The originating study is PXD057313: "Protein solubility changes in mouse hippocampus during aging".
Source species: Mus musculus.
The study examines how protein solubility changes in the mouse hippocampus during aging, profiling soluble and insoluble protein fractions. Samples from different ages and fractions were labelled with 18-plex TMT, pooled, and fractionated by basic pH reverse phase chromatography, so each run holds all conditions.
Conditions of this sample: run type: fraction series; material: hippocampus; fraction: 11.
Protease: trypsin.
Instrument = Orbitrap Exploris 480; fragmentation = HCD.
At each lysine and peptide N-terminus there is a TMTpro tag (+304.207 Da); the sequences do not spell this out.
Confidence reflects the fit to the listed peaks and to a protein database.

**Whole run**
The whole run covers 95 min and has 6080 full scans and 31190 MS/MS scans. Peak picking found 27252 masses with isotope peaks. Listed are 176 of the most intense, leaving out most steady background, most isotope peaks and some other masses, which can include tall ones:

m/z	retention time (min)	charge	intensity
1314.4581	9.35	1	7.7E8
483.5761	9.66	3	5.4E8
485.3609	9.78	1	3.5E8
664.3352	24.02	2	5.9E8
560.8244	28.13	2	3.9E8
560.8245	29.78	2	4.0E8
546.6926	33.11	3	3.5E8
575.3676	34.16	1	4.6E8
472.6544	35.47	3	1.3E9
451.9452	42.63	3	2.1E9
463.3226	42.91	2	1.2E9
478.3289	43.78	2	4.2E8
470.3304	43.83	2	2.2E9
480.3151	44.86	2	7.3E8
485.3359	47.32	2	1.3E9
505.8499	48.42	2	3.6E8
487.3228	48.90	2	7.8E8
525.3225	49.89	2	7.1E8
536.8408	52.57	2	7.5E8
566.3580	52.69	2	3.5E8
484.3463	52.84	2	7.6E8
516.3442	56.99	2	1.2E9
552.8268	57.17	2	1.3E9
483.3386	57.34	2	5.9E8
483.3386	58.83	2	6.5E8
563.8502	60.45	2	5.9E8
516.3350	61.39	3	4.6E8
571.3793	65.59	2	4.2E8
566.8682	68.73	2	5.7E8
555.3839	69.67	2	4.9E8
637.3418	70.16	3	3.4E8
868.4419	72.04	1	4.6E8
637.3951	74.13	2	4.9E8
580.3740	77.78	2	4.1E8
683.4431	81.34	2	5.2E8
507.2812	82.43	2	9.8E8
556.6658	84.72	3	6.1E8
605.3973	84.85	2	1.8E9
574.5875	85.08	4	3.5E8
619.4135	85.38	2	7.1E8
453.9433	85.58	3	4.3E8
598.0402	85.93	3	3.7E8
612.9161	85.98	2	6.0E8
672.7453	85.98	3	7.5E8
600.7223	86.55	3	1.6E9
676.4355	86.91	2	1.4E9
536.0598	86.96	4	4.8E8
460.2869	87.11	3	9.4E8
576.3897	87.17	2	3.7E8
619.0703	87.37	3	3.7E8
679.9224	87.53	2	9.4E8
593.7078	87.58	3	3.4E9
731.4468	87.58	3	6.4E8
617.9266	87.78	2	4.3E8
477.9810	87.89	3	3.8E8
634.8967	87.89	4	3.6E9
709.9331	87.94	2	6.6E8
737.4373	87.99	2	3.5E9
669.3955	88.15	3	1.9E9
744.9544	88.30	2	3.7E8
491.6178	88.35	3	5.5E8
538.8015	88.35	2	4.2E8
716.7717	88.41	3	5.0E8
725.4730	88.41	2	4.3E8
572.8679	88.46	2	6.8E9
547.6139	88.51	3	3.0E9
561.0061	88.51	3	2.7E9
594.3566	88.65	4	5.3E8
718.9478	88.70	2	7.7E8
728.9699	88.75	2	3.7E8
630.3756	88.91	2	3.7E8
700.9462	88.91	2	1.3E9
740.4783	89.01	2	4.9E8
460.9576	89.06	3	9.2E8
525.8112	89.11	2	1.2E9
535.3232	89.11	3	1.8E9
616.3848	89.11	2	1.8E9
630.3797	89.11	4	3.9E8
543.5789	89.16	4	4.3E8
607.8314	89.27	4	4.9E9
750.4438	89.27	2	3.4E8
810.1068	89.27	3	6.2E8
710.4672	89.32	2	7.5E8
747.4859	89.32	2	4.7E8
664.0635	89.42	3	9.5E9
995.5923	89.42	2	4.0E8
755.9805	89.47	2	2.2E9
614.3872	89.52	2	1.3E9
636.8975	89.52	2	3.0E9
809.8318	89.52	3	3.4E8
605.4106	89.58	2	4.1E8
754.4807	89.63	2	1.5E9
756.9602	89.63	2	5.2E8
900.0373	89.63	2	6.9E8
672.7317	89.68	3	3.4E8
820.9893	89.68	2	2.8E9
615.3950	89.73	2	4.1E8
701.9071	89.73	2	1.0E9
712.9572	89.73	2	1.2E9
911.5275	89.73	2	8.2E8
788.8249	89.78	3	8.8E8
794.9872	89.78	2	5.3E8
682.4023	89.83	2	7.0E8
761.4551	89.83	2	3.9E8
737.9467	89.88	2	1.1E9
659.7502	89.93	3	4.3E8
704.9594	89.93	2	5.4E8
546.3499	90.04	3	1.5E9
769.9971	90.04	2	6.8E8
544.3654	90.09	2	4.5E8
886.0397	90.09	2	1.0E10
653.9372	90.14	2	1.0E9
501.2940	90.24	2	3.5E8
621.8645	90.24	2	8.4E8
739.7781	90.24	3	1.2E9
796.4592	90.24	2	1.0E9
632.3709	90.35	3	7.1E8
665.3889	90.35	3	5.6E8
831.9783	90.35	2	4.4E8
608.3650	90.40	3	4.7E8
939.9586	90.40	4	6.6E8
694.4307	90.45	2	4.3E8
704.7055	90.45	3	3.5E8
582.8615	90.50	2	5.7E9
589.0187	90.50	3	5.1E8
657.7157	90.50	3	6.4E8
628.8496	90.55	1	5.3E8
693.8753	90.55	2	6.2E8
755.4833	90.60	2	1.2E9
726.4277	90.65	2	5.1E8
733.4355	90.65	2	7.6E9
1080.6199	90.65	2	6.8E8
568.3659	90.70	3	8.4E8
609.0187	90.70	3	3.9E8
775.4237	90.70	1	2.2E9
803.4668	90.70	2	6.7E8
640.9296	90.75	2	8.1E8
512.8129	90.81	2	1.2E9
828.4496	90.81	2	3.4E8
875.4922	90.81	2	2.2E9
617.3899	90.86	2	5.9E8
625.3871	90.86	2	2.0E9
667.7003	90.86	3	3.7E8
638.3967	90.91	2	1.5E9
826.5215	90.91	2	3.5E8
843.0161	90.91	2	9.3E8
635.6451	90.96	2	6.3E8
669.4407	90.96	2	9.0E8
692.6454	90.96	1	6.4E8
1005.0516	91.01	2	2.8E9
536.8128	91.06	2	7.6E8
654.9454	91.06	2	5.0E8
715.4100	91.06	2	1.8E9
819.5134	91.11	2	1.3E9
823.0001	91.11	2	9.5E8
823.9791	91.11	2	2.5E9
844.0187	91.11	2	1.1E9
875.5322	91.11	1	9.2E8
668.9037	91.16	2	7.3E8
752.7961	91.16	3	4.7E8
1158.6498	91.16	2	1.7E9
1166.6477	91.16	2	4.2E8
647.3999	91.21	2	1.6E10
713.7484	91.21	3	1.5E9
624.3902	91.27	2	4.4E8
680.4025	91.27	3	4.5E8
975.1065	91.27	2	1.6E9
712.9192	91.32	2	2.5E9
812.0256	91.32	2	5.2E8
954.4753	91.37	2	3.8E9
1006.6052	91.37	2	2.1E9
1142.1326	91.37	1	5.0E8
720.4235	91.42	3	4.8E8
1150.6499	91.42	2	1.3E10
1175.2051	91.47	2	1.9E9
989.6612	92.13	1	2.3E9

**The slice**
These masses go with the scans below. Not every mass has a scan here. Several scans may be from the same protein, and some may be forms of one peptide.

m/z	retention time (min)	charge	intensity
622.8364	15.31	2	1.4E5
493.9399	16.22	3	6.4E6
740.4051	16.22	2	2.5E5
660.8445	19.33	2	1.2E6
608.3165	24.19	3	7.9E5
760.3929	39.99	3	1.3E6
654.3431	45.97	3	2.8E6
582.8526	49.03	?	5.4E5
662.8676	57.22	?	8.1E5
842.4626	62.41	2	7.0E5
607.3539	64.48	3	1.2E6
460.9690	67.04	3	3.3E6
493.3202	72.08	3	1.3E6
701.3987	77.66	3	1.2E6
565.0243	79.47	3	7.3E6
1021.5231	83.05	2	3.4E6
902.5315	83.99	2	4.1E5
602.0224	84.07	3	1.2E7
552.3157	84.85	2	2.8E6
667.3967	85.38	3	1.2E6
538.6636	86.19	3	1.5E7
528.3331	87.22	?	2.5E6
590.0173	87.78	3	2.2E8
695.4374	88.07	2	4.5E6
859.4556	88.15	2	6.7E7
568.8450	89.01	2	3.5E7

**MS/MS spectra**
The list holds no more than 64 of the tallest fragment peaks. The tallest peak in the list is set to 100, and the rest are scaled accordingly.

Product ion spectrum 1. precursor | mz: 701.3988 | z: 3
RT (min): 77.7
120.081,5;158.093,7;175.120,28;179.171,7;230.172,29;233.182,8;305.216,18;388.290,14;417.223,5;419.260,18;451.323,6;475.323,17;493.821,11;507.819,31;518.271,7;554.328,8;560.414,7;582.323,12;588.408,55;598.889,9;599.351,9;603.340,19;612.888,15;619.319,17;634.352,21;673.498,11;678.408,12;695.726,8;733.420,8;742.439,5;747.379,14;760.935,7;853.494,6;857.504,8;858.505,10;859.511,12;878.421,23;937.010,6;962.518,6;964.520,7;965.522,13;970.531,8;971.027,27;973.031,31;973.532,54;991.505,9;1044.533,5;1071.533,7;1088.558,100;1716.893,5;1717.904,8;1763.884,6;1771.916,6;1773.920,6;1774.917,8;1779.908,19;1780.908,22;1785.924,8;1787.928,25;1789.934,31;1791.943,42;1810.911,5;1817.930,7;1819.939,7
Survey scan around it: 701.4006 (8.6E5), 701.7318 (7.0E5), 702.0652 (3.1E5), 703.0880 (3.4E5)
Candidate sequences:
#1 NYKPIMQTTGNAR (99%)
Peak labels:
  158.093 y1-17
  175.120 y1
  305.216 tag ion
  417.223 y4
  419.260 b1
  507.819 b3^2+
  518.271 y5
  554.328 a2
  582.323 b2
  612.888 b5^2+
  619.319 y6
  678.408 b6^2+
  695.726 parent-17^3+
  742.439 b7^2+
  747.379 y7
  760.935 y11^2+
  878.421 y8
  991.505 y9
  1071.533 y10-17
  1088.558 y10

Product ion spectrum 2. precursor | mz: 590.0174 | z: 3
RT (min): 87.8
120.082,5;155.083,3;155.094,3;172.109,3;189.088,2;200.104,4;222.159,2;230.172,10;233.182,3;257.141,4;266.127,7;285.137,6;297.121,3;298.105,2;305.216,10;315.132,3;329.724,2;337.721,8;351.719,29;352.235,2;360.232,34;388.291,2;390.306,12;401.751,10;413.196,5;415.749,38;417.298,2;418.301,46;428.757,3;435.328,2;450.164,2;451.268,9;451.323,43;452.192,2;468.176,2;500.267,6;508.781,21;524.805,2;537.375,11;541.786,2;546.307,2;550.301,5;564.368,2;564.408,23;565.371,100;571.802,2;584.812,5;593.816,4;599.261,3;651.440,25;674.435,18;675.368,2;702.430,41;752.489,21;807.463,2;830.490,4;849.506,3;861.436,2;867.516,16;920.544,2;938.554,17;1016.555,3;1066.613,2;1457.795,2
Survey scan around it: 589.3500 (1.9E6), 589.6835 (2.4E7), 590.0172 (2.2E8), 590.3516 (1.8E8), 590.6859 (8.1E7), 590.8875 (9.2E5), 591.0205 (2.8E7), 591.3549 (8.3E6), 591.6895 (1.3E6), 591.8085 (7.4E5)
Candidate sequences:
#1 IFHQADTSLK (99%)
Peak labels:
  120.082 immonium F
  172.109 int QA-28
  189.088 int TS
  200.104 int QA
  257.141 int FH-28
  266.127 int HQ
  285.137 int FH
  305.216 tag ion
  315.132 int QAD
  351.719 b3^2+
  390.306 a1
  413.196 int FHQ
  415.749 b4^2+
  418.301 b1
  451.268 b5^2+
  451.323 y1
  452.192 int HQAD
  500.267 b6-17^2+
  508.781 b6^2+
  524.805 y7-18^2+
  537.375 a2
  550.301 b7-18^2+
  564.408 y2
  565.371 b2
  593.816 b8-18^2+
  651.440 y3
  674.435 a3
  702.430 b3
  752.489 y4
  830.490 b4
  849.506 y5-18
  867.516 y5
  920.544 y6-18
  938.554 y6
  1016.555 b6
  1066.613 y7

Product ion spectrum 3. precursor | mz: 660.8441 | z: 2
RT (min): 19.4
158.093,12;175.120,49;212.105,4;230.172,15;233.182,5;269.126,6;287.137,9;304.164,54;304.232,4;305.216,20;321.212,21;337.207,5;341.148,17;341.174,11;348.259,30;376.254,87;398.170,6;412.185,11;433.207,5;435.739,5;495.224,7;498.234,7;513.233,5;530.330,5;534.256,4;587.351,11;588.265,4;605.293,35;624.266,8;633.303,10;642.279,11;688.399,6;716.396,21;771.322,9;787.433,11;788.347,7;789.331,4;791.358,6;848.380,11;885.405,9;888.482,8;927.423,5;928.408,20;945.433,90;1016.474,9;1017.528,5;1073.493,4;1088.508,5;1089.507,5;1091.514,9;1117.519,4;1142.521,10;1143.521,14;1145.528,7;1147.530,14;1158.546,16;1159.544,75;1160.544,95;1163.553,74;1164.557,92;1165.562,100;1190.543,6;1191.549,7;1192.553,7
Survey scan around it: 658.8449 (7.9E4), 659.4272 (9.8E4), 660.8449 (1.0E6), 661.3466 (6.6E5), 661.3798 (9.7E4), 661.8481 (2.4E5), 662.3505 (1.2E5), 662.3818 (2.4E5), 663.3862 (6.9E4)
Candidate sequences:
#1 APGGEATEER (99%)
Peak labels:
  158.093 y1-17
  175.120 y1
  212.105 int PGG
  287.137 y2-17
  304.164 y2
  305.216 tag ion
  341.148 int PGGE
  348.259 a1
  376.254 b1
  412.185 int PGGEA
  433.207 y3
  513.233 int PGGEAT
  530.330 b3
  534.256 y4
  587.351 b4
  588.265 y5-17
  605.293 y5
  688.399 a5
  716.396 b5
  787.433 b6
  791.358 y7
  848.380 y8
  888.482 b7
  927.423 y9-18
  928.408 y9-17
  945.433 y9
  1017.528 b8

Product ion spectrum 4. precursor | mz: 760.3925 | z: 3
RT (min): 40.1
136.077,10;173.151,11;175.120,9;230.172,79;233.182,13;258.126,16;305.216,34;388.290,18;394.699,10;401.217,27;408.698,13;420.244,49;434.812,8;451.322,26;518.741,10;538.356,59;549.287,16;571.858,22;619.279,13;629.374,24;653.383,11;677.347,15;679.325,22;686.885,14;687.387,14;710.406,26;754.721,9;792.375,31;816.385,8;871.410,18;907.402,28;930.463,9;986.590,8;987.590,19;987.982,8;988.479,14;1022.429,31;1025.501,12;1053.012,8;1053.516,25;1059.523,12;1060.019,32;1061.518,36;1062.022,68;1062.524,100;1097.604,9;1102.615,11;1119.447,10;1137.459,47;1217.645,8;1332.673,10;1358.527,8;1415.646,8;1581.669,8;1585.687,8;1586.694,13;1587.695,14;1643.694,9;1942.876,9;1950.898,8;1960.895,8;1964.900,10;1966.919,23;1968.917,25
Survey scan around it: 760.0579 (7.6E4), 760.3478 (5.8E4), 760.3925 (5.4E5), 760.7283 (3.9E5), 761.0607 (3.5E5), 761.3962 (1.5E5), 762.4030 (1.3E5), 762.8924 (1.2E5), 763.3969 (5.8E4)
Candidate sequences:
#1 DEQDDDDKGDSK (99%)
Peak labels:
  305.216 tag ion
  420.244 b1
  451.322 y1
  538.356 y2
  549.287 b2
  571.858 y5^2+
  629.374 y6^2+
  653.383 y3
  677.347 b3
  686.885 y7^2+
  687.387 y7^2+ isotope
  710.406 y4
  754.721 parent-17^3+
  792.375 b4
  871.410 b10^2+
  907.402 b5
  930.463 y11^2+
  1022.429 b6
  1119.447 b7-18
  1137.459 b7

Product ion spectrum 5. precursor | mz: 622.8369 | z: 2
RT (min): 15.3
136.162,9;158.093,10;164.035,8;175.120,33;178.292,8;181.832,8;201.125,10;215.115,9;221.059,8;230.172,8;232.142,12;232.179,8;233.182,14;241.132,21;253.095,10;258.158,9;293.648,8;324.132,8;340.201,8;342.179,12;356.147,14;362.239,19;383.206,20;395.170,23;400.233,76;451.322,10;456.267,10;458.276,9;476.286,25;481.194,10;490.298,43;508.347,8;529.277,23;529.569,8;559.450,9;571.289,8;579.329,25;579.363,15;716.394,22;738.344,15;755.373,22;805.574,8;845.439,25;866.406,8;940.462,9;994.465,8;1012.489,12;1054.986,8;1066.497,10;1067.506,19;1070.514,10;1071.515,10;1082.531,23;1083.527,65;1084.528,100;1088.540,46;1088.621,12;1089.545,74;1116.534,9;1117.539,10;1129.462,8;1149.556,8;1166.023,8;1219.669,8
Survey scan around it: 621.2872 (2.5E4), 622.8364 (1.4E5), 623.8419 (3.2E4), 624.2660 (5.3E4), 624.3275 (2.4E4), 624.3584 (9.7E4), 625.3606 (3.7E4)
Candidate sequences:
#1 GQPEEPAGR (99%)
Peak labels:
  158.093 y1-17
  175.120 y1
  215.115 y2-17
  232.142 y2
  356.147 int PEE
  362.239 b1
  383.206 y4-17
  400.233 y4
  490.298 b2
  529.277 y5
  716.394 b4
  738.344 y7-17
  755.373 y7
  845.439 b5
  866.406 y8-17

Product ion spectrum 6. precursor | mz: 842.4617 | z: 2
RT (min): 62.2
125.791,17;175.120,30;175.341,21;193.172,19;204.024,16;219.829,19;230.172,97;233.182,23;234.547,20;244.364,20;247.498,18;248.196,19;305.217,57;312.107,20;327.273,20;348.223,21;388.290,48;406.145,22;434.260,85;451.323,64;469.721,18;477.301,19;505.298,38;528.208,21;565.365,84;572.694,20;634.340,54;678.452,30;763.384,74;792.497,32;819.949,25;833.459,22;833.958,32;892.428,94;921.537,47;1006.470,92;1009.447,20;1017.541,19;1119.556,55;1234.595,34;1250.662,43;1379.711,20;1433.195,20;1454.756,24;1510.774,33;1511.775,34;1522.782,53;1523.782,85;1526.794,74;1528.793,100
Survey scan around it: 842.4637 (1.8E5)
Candidate sequences:
#1 EAEEENLNK (99%)
Peak labels:
  305.217 tag ion
  434.260 b1
  451.323 y1
  477.301 a2
  505.298 b2
  565.365 y2
  634.340 b3
  678.452 y3
  763.384 b4
  792.497 y4
  833.459 parent-18^2+
  833.958 parent-18^2+ isotope
  892.428 b5
  921.537 y5
  1006.470 b6
  1119.556 b7
  1250.662 y8

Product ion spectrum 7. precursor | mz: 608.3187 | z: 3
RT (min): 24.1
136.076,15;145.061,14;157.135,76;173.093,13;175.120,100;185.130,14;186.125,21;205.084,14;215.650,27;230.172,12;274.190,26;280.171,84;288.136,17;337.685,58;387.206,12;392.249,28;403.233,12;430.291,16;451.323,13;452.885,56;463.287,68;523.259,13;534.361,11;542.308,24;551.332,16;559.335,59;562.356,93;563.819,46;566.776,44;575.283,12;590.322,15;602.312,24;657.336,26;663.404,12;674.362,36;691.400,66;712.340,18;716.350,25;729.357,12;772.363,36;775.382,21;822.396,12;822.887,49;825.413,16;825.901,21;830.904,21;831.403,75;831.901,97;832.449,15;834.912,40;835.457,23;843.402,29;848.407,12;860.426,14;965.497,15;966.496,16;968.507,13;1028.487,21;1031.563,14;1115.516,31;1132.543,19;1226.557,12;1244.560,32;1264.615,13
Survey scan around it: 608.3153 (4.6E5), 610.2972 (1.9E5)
Candidate sequences:
#1 SAVESGQADDERVR (99%)
Peak labels:
  145.061 int SG
  175.120 y1
  215.650 y3^2+
  274.190 y2
  280.171 y4^2+
  337.685 y5^2+
  392.249 b1
  430.291 y3
  463.287 b2
  523.259 y9^2+
  534.361 a3
  542.308 y4-17
  559.335 y4
  562.356 b3
  566.776 y10^2+
  602.312 parent-18^3+
  657.336 y5-17
  663.404 a4
  674.362 y5
  691.400 b4
  716.350 y13^2+
  772.363 y6-17
  775.382 b12^2+
  835.457 b6
  843.402 y7-17
  860.426 y7
  1028.487 y9-17
  1115.516 y10-17
  1132.543 y10
  1244.560 y11-17
  1264.615 b10

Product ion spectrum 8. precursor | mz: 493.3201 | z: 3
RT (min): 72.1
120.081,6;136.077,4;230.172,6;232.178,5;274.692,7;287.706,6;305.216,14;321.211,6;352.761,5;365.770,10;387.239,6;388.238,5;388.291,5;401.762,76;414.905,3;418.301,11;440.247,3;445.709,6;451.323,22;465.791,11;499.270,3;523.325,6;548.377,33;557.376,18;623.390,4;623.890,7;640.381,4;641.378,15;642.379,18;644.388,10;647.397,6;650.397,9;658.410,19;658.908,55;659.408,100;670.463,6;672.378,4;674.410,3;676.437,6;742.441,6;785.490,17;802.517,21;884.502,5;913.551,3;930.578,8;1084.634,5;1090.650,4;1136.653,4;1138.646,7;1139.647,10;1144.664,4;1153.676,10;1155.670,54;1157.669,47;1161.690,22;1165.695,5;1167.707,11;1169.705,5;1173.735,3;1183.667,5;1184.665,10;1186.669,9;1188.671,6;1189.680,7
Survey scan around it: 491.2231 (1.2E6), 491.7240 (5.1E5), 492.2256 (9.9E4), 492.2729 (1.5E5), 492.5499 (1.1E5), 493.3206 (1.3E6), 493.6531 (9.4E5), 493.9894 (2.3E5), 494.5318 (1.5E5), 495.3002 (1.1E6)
Candidate sequences:
#1 LRLDQPK (95%)
Peak labels:
  274.692 y2^2+
  287.706 b2^2+
  305.216 tag ion
  401.762 b4^2+
  418.301 b1
  451.323 y1
  465.791 b5^2+
  548.377 y2
  557.376 b2-17
  659.408 y3-17
  670.463 b3-17
  676.437 y3
  785.490 b4-17
  802.517 b4
  913.551 b5-17
  930.578 b5

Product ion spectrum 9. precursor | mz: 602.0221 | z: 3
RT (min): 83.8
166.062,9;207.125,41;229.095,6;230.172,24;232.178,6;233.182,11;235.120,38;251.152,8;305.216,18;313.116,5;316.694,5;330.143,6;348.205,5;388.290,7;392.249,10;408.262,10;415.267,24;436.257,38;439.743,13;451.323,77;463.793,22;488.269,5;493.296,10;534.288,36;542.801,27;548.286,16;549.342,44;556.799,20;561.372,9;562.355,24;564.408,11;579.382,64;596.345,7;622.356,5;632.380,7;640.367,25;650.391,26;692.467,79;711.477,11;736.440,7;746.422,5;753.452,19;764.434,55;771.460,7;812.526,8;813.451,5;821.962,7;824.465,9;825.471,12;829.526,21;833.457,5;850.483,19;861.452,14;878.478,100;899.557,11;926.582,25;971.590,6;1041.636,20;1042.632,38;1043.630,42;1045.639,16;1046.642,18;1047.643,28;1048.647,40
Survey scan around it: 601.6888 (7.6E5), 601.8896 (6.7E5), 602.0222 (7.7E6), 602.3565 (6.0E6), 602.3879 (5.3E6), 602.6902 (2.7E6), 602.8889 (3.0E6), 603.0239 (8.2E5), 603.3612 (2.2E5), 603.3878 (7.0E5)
Candidate sequences:
#1 MITNNPHLQK (99%)
Peak labels:
  207.125 int PH-28
  229.095 int NN
  235.120 int PH
  251.152 int HL
  305.216 tag ion
  330.143 int TNN
  348.205 int PHL
  408.262 a1
  415.267 y4^2+
  436.257 b1
  451.323 y1
  463.793 y5^2+
  548.286 b7-17^2+
  549.342 b2
  556.799 b7^2+
  561.372 y2-18
  562.355 y2-17
  579.382 y2
  596.345 parent-17^3+
  632.380 b3-18
  650.391 b3
  692.467 y3
  736.440 a4
  746.422 b4-18
  764.434 b4
  829.526 y4
  850.483 a5
  861.452 b5-17
  878.478 b5
  926.582 y5

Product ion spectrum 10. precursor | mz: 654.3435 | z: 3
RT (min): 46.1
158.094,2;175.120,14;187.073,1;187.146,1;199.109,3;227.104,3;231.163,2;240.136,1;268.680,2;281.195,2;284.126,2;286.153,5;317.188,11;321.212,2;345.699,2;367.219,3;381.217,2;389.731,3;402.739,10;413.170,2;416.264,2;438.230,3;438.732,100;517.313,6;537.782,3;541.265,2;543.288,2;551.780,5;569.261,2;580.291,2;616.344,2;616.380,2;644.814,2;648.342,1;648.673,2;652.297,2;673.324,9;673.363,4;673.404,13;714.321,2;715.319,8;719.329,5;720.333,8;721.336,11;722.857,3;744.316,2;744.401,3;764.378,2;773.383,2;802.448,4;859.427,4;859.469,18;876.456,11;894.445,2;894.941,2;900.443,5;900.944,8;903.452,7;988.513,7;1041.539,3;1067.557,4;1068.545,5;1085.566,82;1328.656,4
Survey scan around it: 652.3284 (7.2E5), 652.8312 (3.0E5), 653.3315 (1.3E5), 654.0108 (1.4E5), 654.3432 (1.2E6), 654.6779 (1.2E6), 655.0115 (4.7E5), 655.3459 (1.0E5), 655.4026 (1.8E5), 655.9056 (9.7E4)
Candidate sequences:
#1 RGDGADPEGEGVTLQR (99%)
Peak labels:
  158.094 y1-17
  175.120 y1
  187.073 int AD
  199.109 int PE-28
  227.104 int PE
  231.163 b1^2+
  284.126 int ADP
  286.153 y2-17
  317.188 b3^2+
  345.699 b4^2+
  381.217 b5^2+
  413.170 int ADPE
  416.264 y3
  438.732 b6^2+
  517.313 y4
  543.288 y10^2+
  551.780 b8^2+
  569.261 int PEGEGV
  580.291 b9^2+
  616.344 b3-17
  616.380 y5
  644.814 b10^2+
  648.342 parent-18^3+
  648.673 parent-17^3+
  673.324 b11^2+
  673.363 b4-17
  673.404 y6
  722.857 b12^2+
  744.401 b5-17
  764.378 b13-18^2+
  773.383 b13^2+
  802.448 y7
  859.427 b6-17
  859.469 y8
  876.456 b6
  988.513 y9
  1067.557 y10-18
  1068.545 y10-17
  1085.566 y10
  1328.656 y13

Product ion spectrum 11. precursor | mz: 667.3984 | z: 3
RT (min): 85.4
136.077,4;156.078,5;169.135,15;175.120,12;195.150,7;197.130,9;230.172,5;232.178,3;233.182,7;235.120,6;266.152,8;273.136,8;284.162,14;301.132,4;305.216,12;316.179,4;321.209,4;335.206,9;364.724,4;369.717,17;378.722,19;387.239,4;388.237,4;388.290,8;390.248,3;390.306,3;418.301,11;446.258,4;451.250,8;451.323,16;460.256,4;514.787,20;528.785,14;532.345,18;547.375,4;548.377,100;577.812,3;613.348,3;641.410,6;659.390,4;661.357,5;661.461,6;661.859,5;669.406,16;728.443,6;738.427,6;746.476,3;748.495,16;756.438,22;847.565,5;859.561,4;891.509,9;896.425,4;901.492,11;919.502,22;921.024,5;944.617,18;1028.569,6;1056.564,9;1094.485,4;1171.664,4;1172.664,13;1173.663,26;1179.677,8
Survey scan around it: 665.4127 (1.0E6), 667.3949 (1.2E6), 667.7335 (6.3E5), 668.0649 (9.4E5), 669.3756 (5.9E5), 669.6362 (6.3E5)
Candidate sequences:
#1 LNHSYHPVSLPK (99%)
Peak labels:
  136.077 immonium Y
  169.135 int PV-28
  197.130 int PV
  235.120 int HP
  266.152 int PVS-18
  273.136 int YH-28
  284.162 int PVS
  301.132 int YH
  305.216 tag ion
  335.206 b3^2+
  369.717 b4-18^2+
  378.722 b4^2+
  390.306 a1
  418.301 b1
  451.250 b5-18^2+
  451.323 y1
  460.256 b5^2+
  528.785 b6^2+
  532.345 b2
  548.377 y2
  641.410 a3
  661.357 b9-18^2+
  661.461 y3
  661.859 b9-18^2+ isotope
  669.406 b3
  728.443 a4
  738.427 b4-18
  748.495 y4
  756.438 b4
  847.565 y5
  891.509 a5
  901.492 b5-18
  919.502 b5
  944.617 y6
  1028.569 a6
  1056.564 b6

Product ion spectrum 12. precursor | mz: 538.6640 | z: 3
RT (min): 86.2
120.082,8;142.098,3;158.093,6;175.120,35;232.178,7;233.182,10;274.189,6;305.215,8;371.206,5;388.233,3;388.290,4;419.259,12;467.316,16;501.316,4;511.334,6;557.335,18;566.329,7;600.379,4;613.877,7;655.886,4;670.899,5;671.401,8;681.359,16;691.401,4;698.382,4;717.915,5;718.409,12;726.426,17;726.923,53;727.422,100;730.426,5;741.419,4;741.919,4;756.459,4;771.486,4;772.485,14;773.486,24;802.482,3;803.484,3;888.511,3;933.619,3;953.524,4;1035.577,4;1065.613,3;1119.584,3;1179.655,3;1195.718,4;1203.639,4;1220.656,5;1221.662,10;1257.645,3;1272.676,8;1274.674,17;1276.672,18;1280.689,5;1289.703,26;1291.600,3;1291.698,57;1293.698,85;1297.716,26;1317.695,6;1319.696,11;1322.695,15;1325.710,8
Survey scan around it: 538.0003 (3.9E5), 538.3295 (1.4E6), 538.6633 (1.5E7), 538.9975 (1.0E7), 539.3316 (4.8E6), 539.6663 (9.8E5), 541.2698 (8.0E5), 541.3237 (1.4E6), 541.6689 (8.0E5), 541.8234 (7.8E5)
Candidate sequences:
#1 NFDKLNVR (99%)
Peak labels:
  120.082 immonium F
  158.093 y1-17
  175.120 y1
  274.189 y2
  305.215 tag ion
  371.206 y3-17
  388.233 y3
  419.259 b1
  467.316 y5^2+
  501.316 y4
  557.335 b4^2+
  566.329 b2
  613.877 b5^2+
  670.899 b6^2+
  671.401 b6^2+ isotope
  681.359 b3
  933.619 y5
  1195.718 y7

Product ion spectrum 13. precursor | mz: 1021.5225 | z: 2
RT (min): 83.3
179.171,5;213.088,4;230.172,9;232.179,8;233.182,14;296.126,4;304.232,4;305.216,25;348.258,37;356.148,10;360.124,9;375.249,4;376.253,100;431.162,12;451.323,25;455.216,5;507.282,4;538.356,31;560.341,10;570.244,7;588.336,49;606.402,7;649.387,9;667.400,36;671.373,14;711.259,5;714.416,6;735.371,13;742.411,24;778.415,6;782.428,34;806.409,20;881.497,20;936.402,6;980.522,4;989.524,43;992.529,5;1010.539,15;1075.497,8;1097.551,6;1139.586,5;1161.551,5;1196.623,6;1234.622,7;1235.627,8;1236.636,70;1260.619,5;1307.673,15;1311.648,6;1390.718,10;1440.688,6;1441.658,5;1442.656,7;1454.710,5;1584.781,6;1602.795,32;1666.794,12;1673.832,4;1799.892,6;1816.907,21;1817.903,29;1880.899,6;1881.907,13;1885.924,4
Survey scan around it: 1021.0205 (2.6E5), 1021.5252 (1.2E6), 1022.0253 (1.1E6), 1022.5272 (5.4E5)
Candidate sequences:
#1 APDM[Oxidation]APEEVDESK (99%)
Peak labels:
  213.088 int PD
  305.216 tag ion
  348.258 a1
  356.148 int PEE
  360.124 int PDM[Oxidation]
  376.253 b1
  431.162 int PDM[Oxidation]A
  451.323 y1
  455.216 int PEEV
  538.356 y2
  560.341 a3
  570.244 int PEEVD
  588.336 b3
  649.387 y3-18
  667.400 y3
  671.373 b4-64
  735.371 b4
  742.411 b5-64
  778.415 a5
  782.428 y4
  806.409 b5
  881.497 y5
  989.524 parent-64^2+
  992.529 y6-18
  1010.539 y6
  1097.551 b8-64
  1139.586 y7
  1161.551 b8
  1196.623 b9-64
  1236.636 y8
  1260.619 b9
  1307.673 y9
  1311.648 b10-64
  1390.718 y10-64
  1440.688 b11-64
  1454.710 y10
  1602.795 y12-64
  1666.794 y12

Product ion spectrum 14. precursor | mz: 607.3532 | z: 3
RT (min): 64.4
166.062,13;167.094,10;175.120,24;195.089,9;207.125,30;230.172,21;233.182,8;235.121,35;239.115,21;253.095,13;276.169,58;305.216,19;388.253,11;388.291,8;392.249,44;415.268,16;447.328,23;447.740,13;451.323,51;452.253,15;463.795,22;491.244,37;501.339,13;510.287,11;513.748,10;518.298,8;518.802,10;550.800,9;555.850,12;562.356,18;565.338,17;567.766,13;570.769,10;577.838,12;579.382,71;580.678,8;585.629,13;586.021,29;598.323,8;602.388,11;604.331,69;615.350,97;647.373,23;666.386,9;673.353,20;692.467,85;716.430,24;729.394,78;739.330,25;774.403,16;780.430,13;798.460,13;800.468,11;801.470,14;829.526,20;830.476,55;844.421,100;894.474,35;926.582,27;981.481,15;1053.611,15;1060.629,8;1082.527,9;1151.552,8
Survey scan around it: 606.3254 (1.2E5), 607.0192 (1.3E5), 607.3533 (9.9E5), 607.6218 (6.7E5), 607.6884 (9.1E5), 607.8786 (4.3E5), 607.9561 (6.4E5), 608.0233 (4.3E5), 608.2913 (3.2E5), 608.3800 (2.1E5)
Relative to scan 9, the neutral mass is about 15.99 Da heavier. Recurring here: scan 9's y1, y2, y3, y4, y4^2+, y5 and y5^2+. Shifted by that mass: scan 9's b1 to 452.253, b2 to 565.338, b3 to 666.386, b4 to 780.430, b5 to 894.474.
Candidate sequences:
#1 M[Oxidation]ITNNPHLQK (99%)
Peak labels:
  305.216 tag ion
  415.268 y4^2+
  451.323 y1
  452.253 b1
  463.795 y5^2+
  501.339 b2-64
  562.356 y2-17
  565.338 b2
  577.838 y7^2+
  579.382 y2
  586.021 parent-64^3+
  602.388 b3-64
  666.386 b3
  692.467 y3
  716.430 b4-64
  780.430 b4
  829.526 y4
  830.476 b5-64
  894.474 b5
  926.582 y5

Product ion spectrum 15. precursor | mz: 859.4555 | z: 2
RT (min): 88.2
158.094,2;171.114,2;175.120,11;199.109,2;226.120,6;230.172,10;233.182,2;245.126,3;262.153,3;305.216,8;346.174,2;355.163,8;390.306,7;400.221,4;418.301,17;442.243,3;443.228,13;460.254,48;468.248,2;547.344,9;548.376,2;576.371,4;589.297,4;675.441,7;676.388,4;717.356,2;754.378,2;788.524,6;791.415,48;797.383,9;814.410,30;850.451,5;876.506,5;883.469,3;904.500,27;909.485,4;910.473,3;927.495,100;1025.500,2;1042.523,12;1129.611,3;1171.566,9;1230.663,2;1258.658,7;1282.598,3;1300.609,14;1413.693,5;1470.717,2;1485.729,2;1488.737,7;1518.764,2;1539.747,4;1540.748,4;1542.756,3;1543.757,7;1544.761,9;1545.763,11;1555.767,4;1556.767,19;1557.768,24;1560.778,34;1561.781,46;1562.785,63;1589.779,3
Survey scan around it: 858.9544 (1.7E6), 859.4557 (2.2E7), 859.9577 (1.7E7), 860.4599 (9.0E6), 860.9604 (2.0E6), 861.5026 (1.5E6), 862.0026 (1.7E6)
Candidate sequences:
#1 LEEDLPQEPTSR (99%)
Peak labels:
  158.094 y1-17
  171.114 int PT-28
  175.120 y1
  199.109 int PT
  226.120 int PQ
  245.126 y2-17
  262.153 y2
  305.216 tag ion
  346.174 y3-17
  355.163 int PQE
  390.306 a1
  418.301 b1
  442.243 y4-18
  443.228 y4-17
  460.254 y4
  468.248 int LPQE
  547.344 b2
  589.297 y5
  676.388 b3
  717.356 y6
  791.415 b4
  797.383 y7-17
  814.410 y7
  850.451 parent-18^2+
  876.506 a5
  904.500 b5
  909.485 y8-18
  910.473 y8-17
  927.495 y8
  1025.500 y9-17
  1042.523 y9
  1129.611 b7
  1171.566 y10
  1230.663 a8
  1258.658 b8
  1282.598 y11-18
  1300.609 y11

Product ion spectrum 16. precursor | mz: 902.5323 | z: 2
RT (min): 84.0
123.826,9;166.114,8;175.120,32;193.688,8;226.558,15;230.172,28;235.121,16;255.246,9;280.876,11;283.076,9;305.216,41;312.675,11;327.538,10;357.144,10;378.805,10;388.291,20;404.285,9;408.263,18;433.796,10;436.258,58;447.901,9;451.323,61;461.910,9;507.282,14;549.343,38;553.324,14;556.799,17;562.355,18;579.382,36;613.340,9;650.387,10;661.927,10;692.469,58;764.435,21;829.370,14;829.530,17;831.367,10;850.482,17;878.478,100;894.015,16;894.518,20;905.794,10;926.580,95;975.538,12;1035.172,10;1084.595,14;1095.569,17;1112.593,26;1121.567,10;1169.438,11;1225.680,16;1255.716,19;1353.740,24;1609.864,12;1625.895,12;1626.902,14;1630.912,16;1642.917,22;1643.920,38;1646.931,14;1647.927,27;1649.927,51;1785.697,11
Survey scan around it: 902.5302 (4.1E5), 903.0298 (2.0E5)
The same neutral mass as scan 9, in a different charge state and at about the same time. Shared peaks include that scan's b4, b5, b7^2+, y1, y2, y3, y4 and y5.
Candidate sequences:
#1 MITNNPHLQK (99%)
Peak labels:
  235.121 int PH
  305.216 tag ion
  408.263 a1
  436.258 b1
  451.323 y1
  549.343 b2
  556.799 b7^2+
  562.355 y2-17
  579.382 y2
  613.340 b8^2+
  650.387 b3
  692.469 y3
  764.435 b4
  829.530 y4
  850.482 a5
  878.478 b5
  894.015 parent-17^2+
  894.518 parent-17^2+ isotope
  926.580 y5
  975.538 b6
  1084.595 a7
  1095.569 b7-17
  1112.593 b7
  1225.680 b8
  1255.716 y8
  1353.740 b9

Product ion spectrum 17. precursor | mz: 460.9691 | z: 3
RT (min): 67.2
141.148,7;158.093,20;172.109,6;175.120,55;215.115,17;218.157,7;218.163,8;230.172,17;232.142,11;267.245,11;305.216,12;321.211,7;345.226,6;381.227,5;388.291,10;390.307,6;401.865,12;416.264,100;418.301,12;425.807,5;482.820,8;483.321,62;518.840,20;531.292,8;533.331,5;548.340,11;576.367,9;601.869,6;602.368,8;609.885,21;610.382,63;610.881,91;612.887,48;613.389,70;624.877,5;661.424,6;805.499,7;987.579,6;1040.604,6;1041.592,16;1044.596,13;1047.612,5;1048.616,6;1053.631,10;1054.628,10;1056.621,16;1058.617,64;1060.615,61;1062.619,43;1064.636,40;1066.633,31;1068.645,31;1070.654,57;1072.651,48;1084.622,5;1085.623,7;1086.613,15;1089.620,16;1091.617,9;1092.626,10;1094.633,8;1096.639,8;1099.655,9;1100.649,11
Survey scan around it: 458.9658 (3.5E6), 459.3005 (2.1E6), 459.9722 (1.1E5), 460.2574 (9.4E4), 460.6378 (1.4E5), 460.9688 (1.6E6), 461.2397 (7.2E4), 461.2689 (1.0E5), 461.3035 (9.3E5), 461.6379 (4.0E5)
Candidate sequences:
#1 IKDAIGR (45%)
#2 LKDAIGR (45%)
Peak labels for the first candidate:
  158.093 y1-17
  175.120 y1
  215.115 y2-17
  232.142 y2
  305.216 tag ion
  345.226 y3
  390.307 a1
  416.264 y4
  418.301 b1
  425.807 b2^2+
  483.321 b3^2+
  518.840 b4^2+
  531.292 y5

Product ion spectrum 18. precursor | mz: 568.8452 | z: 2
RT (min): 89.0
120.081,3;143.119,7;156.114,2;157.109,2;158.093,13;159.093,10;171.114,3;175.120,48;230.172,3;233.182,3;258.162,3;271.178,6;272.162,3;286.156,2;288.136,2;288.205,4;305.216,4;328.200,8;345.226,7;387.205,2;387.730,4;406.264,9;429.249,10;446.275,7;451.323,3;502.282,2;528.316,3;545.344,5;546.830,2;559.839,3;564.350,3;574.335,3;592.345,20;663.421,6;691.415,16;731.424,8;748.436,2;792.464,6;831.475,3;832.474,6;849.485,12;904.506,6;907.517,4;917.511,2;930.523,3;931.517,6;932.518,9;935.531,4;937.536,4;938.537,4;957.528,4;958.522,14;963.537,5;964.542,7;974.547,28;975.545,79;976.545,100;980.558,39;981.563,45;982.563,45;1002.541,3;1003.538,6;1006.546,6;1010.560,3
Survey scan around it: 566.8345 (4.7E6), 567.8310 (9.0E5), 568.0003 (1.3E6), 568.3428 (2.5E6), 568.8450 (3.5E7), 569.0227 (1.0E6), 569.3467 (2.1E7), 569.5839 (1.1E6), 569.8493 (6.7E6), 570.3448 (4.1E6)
Candidate sequences:
#1 TWVTGLR (99%)
Peak labels:
  157.109 y1-18
  158.093 y1-17
  159.093 immonium W
  175.120 y1
  271.178 y2-17
  272.162 int TGL
  288.205 y2
  305.216 tag ion
  328.200 y3-17
  345.226 y3
  387.205 int WVT
  406.264 b1
  429.249 y4-17
  446.275 y4
  528.316 y5-17
  545.344 y5
  559.839 parent-18^2+
  564.350 a2
  574.335 b2-18
  592.345 b2
  663.421 a3
  691.415 b3
  731.424 y6
  792.464 b4
  831.475 b5-18
  849.485 b5

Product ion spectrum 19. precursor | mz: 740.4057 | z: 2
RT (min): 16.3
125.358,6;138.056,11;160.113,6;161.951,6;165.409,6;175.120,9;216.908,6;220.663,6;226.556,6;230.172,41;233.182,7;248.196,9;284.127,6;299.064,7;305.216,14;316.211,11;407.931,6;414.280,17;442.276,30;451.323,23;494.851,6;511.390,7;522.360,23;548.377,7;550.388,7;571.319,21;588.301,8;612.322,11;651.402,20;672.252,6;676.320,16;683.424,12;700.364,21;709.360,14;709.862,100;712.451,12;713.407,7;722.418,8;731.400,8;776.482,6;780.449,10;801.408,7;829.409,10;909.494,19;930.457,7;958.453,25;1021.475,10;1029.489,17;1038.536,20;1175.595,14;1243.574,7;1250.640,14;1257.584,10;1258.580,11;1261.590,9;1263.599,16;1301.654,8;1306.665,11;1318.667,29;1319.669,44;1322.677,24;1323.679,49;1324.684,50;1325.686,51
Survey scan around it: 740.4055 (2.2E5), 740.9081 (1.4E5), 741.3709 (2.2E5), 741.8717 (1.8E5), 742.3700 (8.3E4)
Candidate sequences:
#1 HEEEEAK (99%)
Peak labels:
  305.216 tag ion
  414.280 a1
  442.276 b1
  451.323 y1
  522.360 y2
  571.319 b2
  651.402 y3
  700.364 b3
  731.400 parent-18^2+
  780.449 y4
  801.408 a4
  829.409 b4
  909.494 y5
  930.457 a5
  958.453 b5
  1029.489 b6
  1038.536 y6

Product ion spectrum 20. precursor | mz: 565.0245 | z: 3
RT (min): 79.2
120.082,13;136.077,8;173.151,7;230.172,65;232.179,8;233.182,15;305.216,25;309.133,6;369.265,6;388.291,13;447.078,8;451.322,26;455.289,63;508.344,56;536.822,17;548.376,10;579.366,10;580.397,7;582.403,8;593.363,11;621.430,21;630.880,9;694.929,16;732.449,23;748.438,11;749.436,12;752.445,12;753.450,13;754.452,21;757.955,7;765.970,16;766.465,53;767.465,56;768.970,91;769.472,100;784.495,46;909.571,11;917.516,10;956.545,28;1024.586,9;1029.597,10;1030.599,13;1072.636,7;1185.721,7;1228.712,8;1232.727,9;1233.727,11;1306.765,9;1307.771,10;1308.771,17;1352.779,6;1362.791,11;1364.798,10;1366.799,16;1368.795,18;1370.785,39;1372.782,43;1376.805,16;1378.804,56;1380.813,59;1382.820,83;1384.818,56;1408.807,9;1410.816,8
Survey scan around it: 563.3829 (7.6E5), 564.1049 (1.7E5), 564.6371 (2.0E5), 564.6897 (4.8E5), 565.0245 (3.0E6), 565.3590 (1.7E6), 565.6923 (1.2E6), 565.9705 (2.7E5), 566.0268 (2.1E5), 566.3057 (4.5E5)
Candidate sequences:
#1 KGDYLGK (95%)
Peak labels:
  136.077 immonium Y
  305.216 tag ion
  369.265 b1^2+
  451.322 y1
  455.289 b3^2+
  508.344 y2
  536.822 b4^2+
  593.363 b5^2+
  621.430 y3
  767.465 y4-17
  784.495 y4
  909.571 b3
  956.545 y6
  1072.636 b4
  1185.721 b5

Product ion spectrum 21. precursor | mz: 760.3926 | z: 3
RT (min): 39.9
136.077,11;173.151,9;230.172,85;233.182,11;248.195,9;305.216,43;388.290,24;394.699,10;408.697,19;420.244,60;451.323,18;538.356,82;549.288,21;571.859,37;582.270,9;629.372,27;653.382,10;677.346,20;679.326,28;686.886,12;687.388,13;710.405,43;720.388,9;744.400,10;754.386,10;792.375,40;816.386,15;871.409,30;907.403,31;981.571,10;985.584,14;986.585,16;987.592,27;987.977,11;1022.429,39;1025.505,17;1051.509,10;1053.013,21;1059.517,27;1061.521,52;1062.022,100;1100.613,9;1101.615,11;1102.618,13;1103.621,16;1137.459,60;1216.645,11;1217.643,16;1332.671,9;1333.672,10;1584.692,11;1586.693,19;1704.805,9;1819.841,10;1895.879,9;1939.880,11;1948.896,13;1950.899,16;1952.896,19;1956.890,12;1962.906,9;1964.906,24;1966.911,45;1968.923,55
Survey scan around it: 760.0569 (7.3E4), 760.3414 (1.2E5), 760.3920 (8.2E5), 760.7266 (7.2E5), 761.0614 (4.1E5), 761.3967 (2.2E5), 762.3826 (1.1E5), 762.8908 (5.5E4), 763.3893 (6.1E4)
The same precursor as scan 4 and at about the same time. The peaks in common include that scan's b10^2+, y1, y2, y3, y4, y5^2+, y6^2+ and y7^2+.
Candidate sequences:
#1 DEQDDDDKGDSK (99%)
Peak labels:
  305.216 tag ion
  420.244 b1
  451.323 y1
  538.356 y2
  549.288 b2
  571.859 y5^2+
  629.372 y6^2+
  653.382 y3
  677.346 b3
  686.886 y7^2+
  687.388 y7^2+ isotope
  710.405 y4
  720.388 int DDKG
  744.400 y8^2+
  754.386 parent-18^3+
  792.375 b4
  871.409 b10^2+
  907.403 b5
  1022.429 b6
  1137.459 b7

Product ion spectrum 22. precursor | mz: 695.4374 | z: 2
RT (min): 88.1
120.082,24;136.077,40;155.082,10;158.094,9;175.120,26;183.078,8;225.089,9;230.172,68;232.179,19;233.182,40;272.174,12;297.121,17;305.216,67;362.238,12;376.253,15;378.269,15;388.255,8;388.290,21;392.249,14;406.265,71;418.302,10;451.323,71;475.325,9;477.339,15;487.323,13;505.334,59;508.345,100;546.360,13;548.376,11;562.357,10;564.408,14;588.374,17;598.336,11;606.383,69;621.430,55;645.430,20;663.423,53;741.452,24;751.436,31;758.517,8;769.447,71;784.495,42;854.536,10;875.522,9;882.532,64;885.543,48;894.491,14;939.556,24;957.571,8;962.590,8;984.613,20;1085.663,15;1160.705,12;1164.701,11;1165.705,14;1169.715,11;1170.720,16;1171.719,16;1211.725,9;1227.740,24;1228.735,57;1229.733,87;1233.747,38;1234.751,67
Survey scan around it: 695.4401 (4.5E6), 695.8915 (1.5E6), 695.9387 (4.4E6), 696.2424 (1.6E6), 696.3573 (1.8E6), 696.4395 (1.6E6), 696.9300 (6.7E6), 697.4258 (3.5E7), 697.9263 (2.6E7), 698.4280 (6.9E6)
Candidate sequences:
#1 TVTYLGK (99%)
Peak labels:
  136.077 immonium Y
  305.216 tag ion
  378.269 a1
  406.265 b1
  451.323 y1
  477.339 a2
  487.323 b2-18
  505.334 b2
  508.345 y2
  588.374 b3-18
  606.383 b3
  621.430 y3
  741.452 a4
  751.436 b4-18
  769.447 b4
  784.495 y4
  854.536 a5
  882.532 b5
  885.543 y5
  939.556 b6
  984.613 y6

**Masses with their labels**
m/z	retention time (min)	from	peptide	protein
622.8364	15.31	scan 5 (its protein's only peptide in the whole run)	GQPEEPAGR	Zc3h11a (rests on one peptide)
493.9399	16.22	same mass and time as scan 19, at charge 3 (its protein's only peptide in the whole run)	HEEEEAK	Psma4 (rests on one peptide)
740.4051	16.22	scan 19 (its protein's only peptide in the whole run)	HEEEEAK	Psma4 (rests on one peptide)
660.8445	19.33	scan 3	APGGEATEER	Plch2 (or a close relative)
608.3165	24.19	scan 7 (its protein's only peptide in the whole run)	SAVESGQADDERVR	Igbp1 (or a close relative) (rests on one peptide)
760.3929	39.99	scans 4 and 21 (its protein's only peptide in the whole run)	DEQDDDDKGDSK	Golph3 (rests on one peptide)
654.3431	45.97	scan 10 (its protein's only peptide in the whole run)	RGDGADPEGEGVTLQR	Slc7a5 (rests on one peptide)
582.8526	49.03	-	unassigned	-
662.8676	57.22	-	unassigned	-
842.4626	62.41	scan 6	EAEEENLNK	Stau1
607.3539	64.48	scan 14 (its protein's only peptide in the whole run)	M[Oxidation]ITNNPHLQK	Gpr158 (rests on one peptide)
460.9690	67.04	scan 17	IKDAIGR (I or L uncertain)	Tars3 (or a close relative)
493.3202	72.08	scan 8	LRLDQPK	Rbm15 (or a close relative)
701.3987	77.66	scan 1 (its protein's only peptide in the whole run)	NYKPIMQTTGNAR	Nceh1 (rests on one peptide)
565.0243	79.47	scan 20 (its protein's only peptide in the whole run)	KGDYLGK	Ctps1 (rests on one peptide)
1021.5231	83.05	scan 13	APDM[Oxidation]APEEVDESK	Ppp1r9b
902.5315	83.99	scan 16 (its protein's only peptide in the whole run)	MITNNPHLQK	Gpr158 (rests on one peptide)
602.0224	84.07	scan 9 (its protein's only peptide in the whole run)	MITNNPHLQK	Gpr158 (rests on one peptide)
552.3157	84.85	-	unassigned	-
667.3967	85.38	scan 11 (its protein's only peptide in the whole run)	LNHSYHPVSLPK	Cyld (rests on one peptide)
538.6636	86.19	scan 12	NFDKLNVR	Dkc1
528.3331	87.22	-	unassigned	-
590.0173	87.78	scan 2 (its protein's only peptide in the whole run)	IFHQADTSLK	Acsl6 (rests on one peptide)
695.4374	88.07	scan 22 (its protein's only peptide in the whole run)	TVTYLGK	Egr3 (rests on one peptide)
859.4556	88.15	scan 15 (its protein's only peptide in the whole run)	LEEDLPQEPTSR	Add1 (rests on one peptide)
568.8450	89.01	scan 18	TWVTGLR	Plch2 (or a close relative)

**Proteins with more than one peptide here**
- Scans 3 and 18: 2 peptides of Isoform 2 of 1-phosphatidylinositol 4,5-bisphosphate phosphodiesterase eta-2 (Plch2, A2AP18-2). These scans cover residues 219-225 and 1070-1079 of its 1238 residues. Each could also come from a close relative.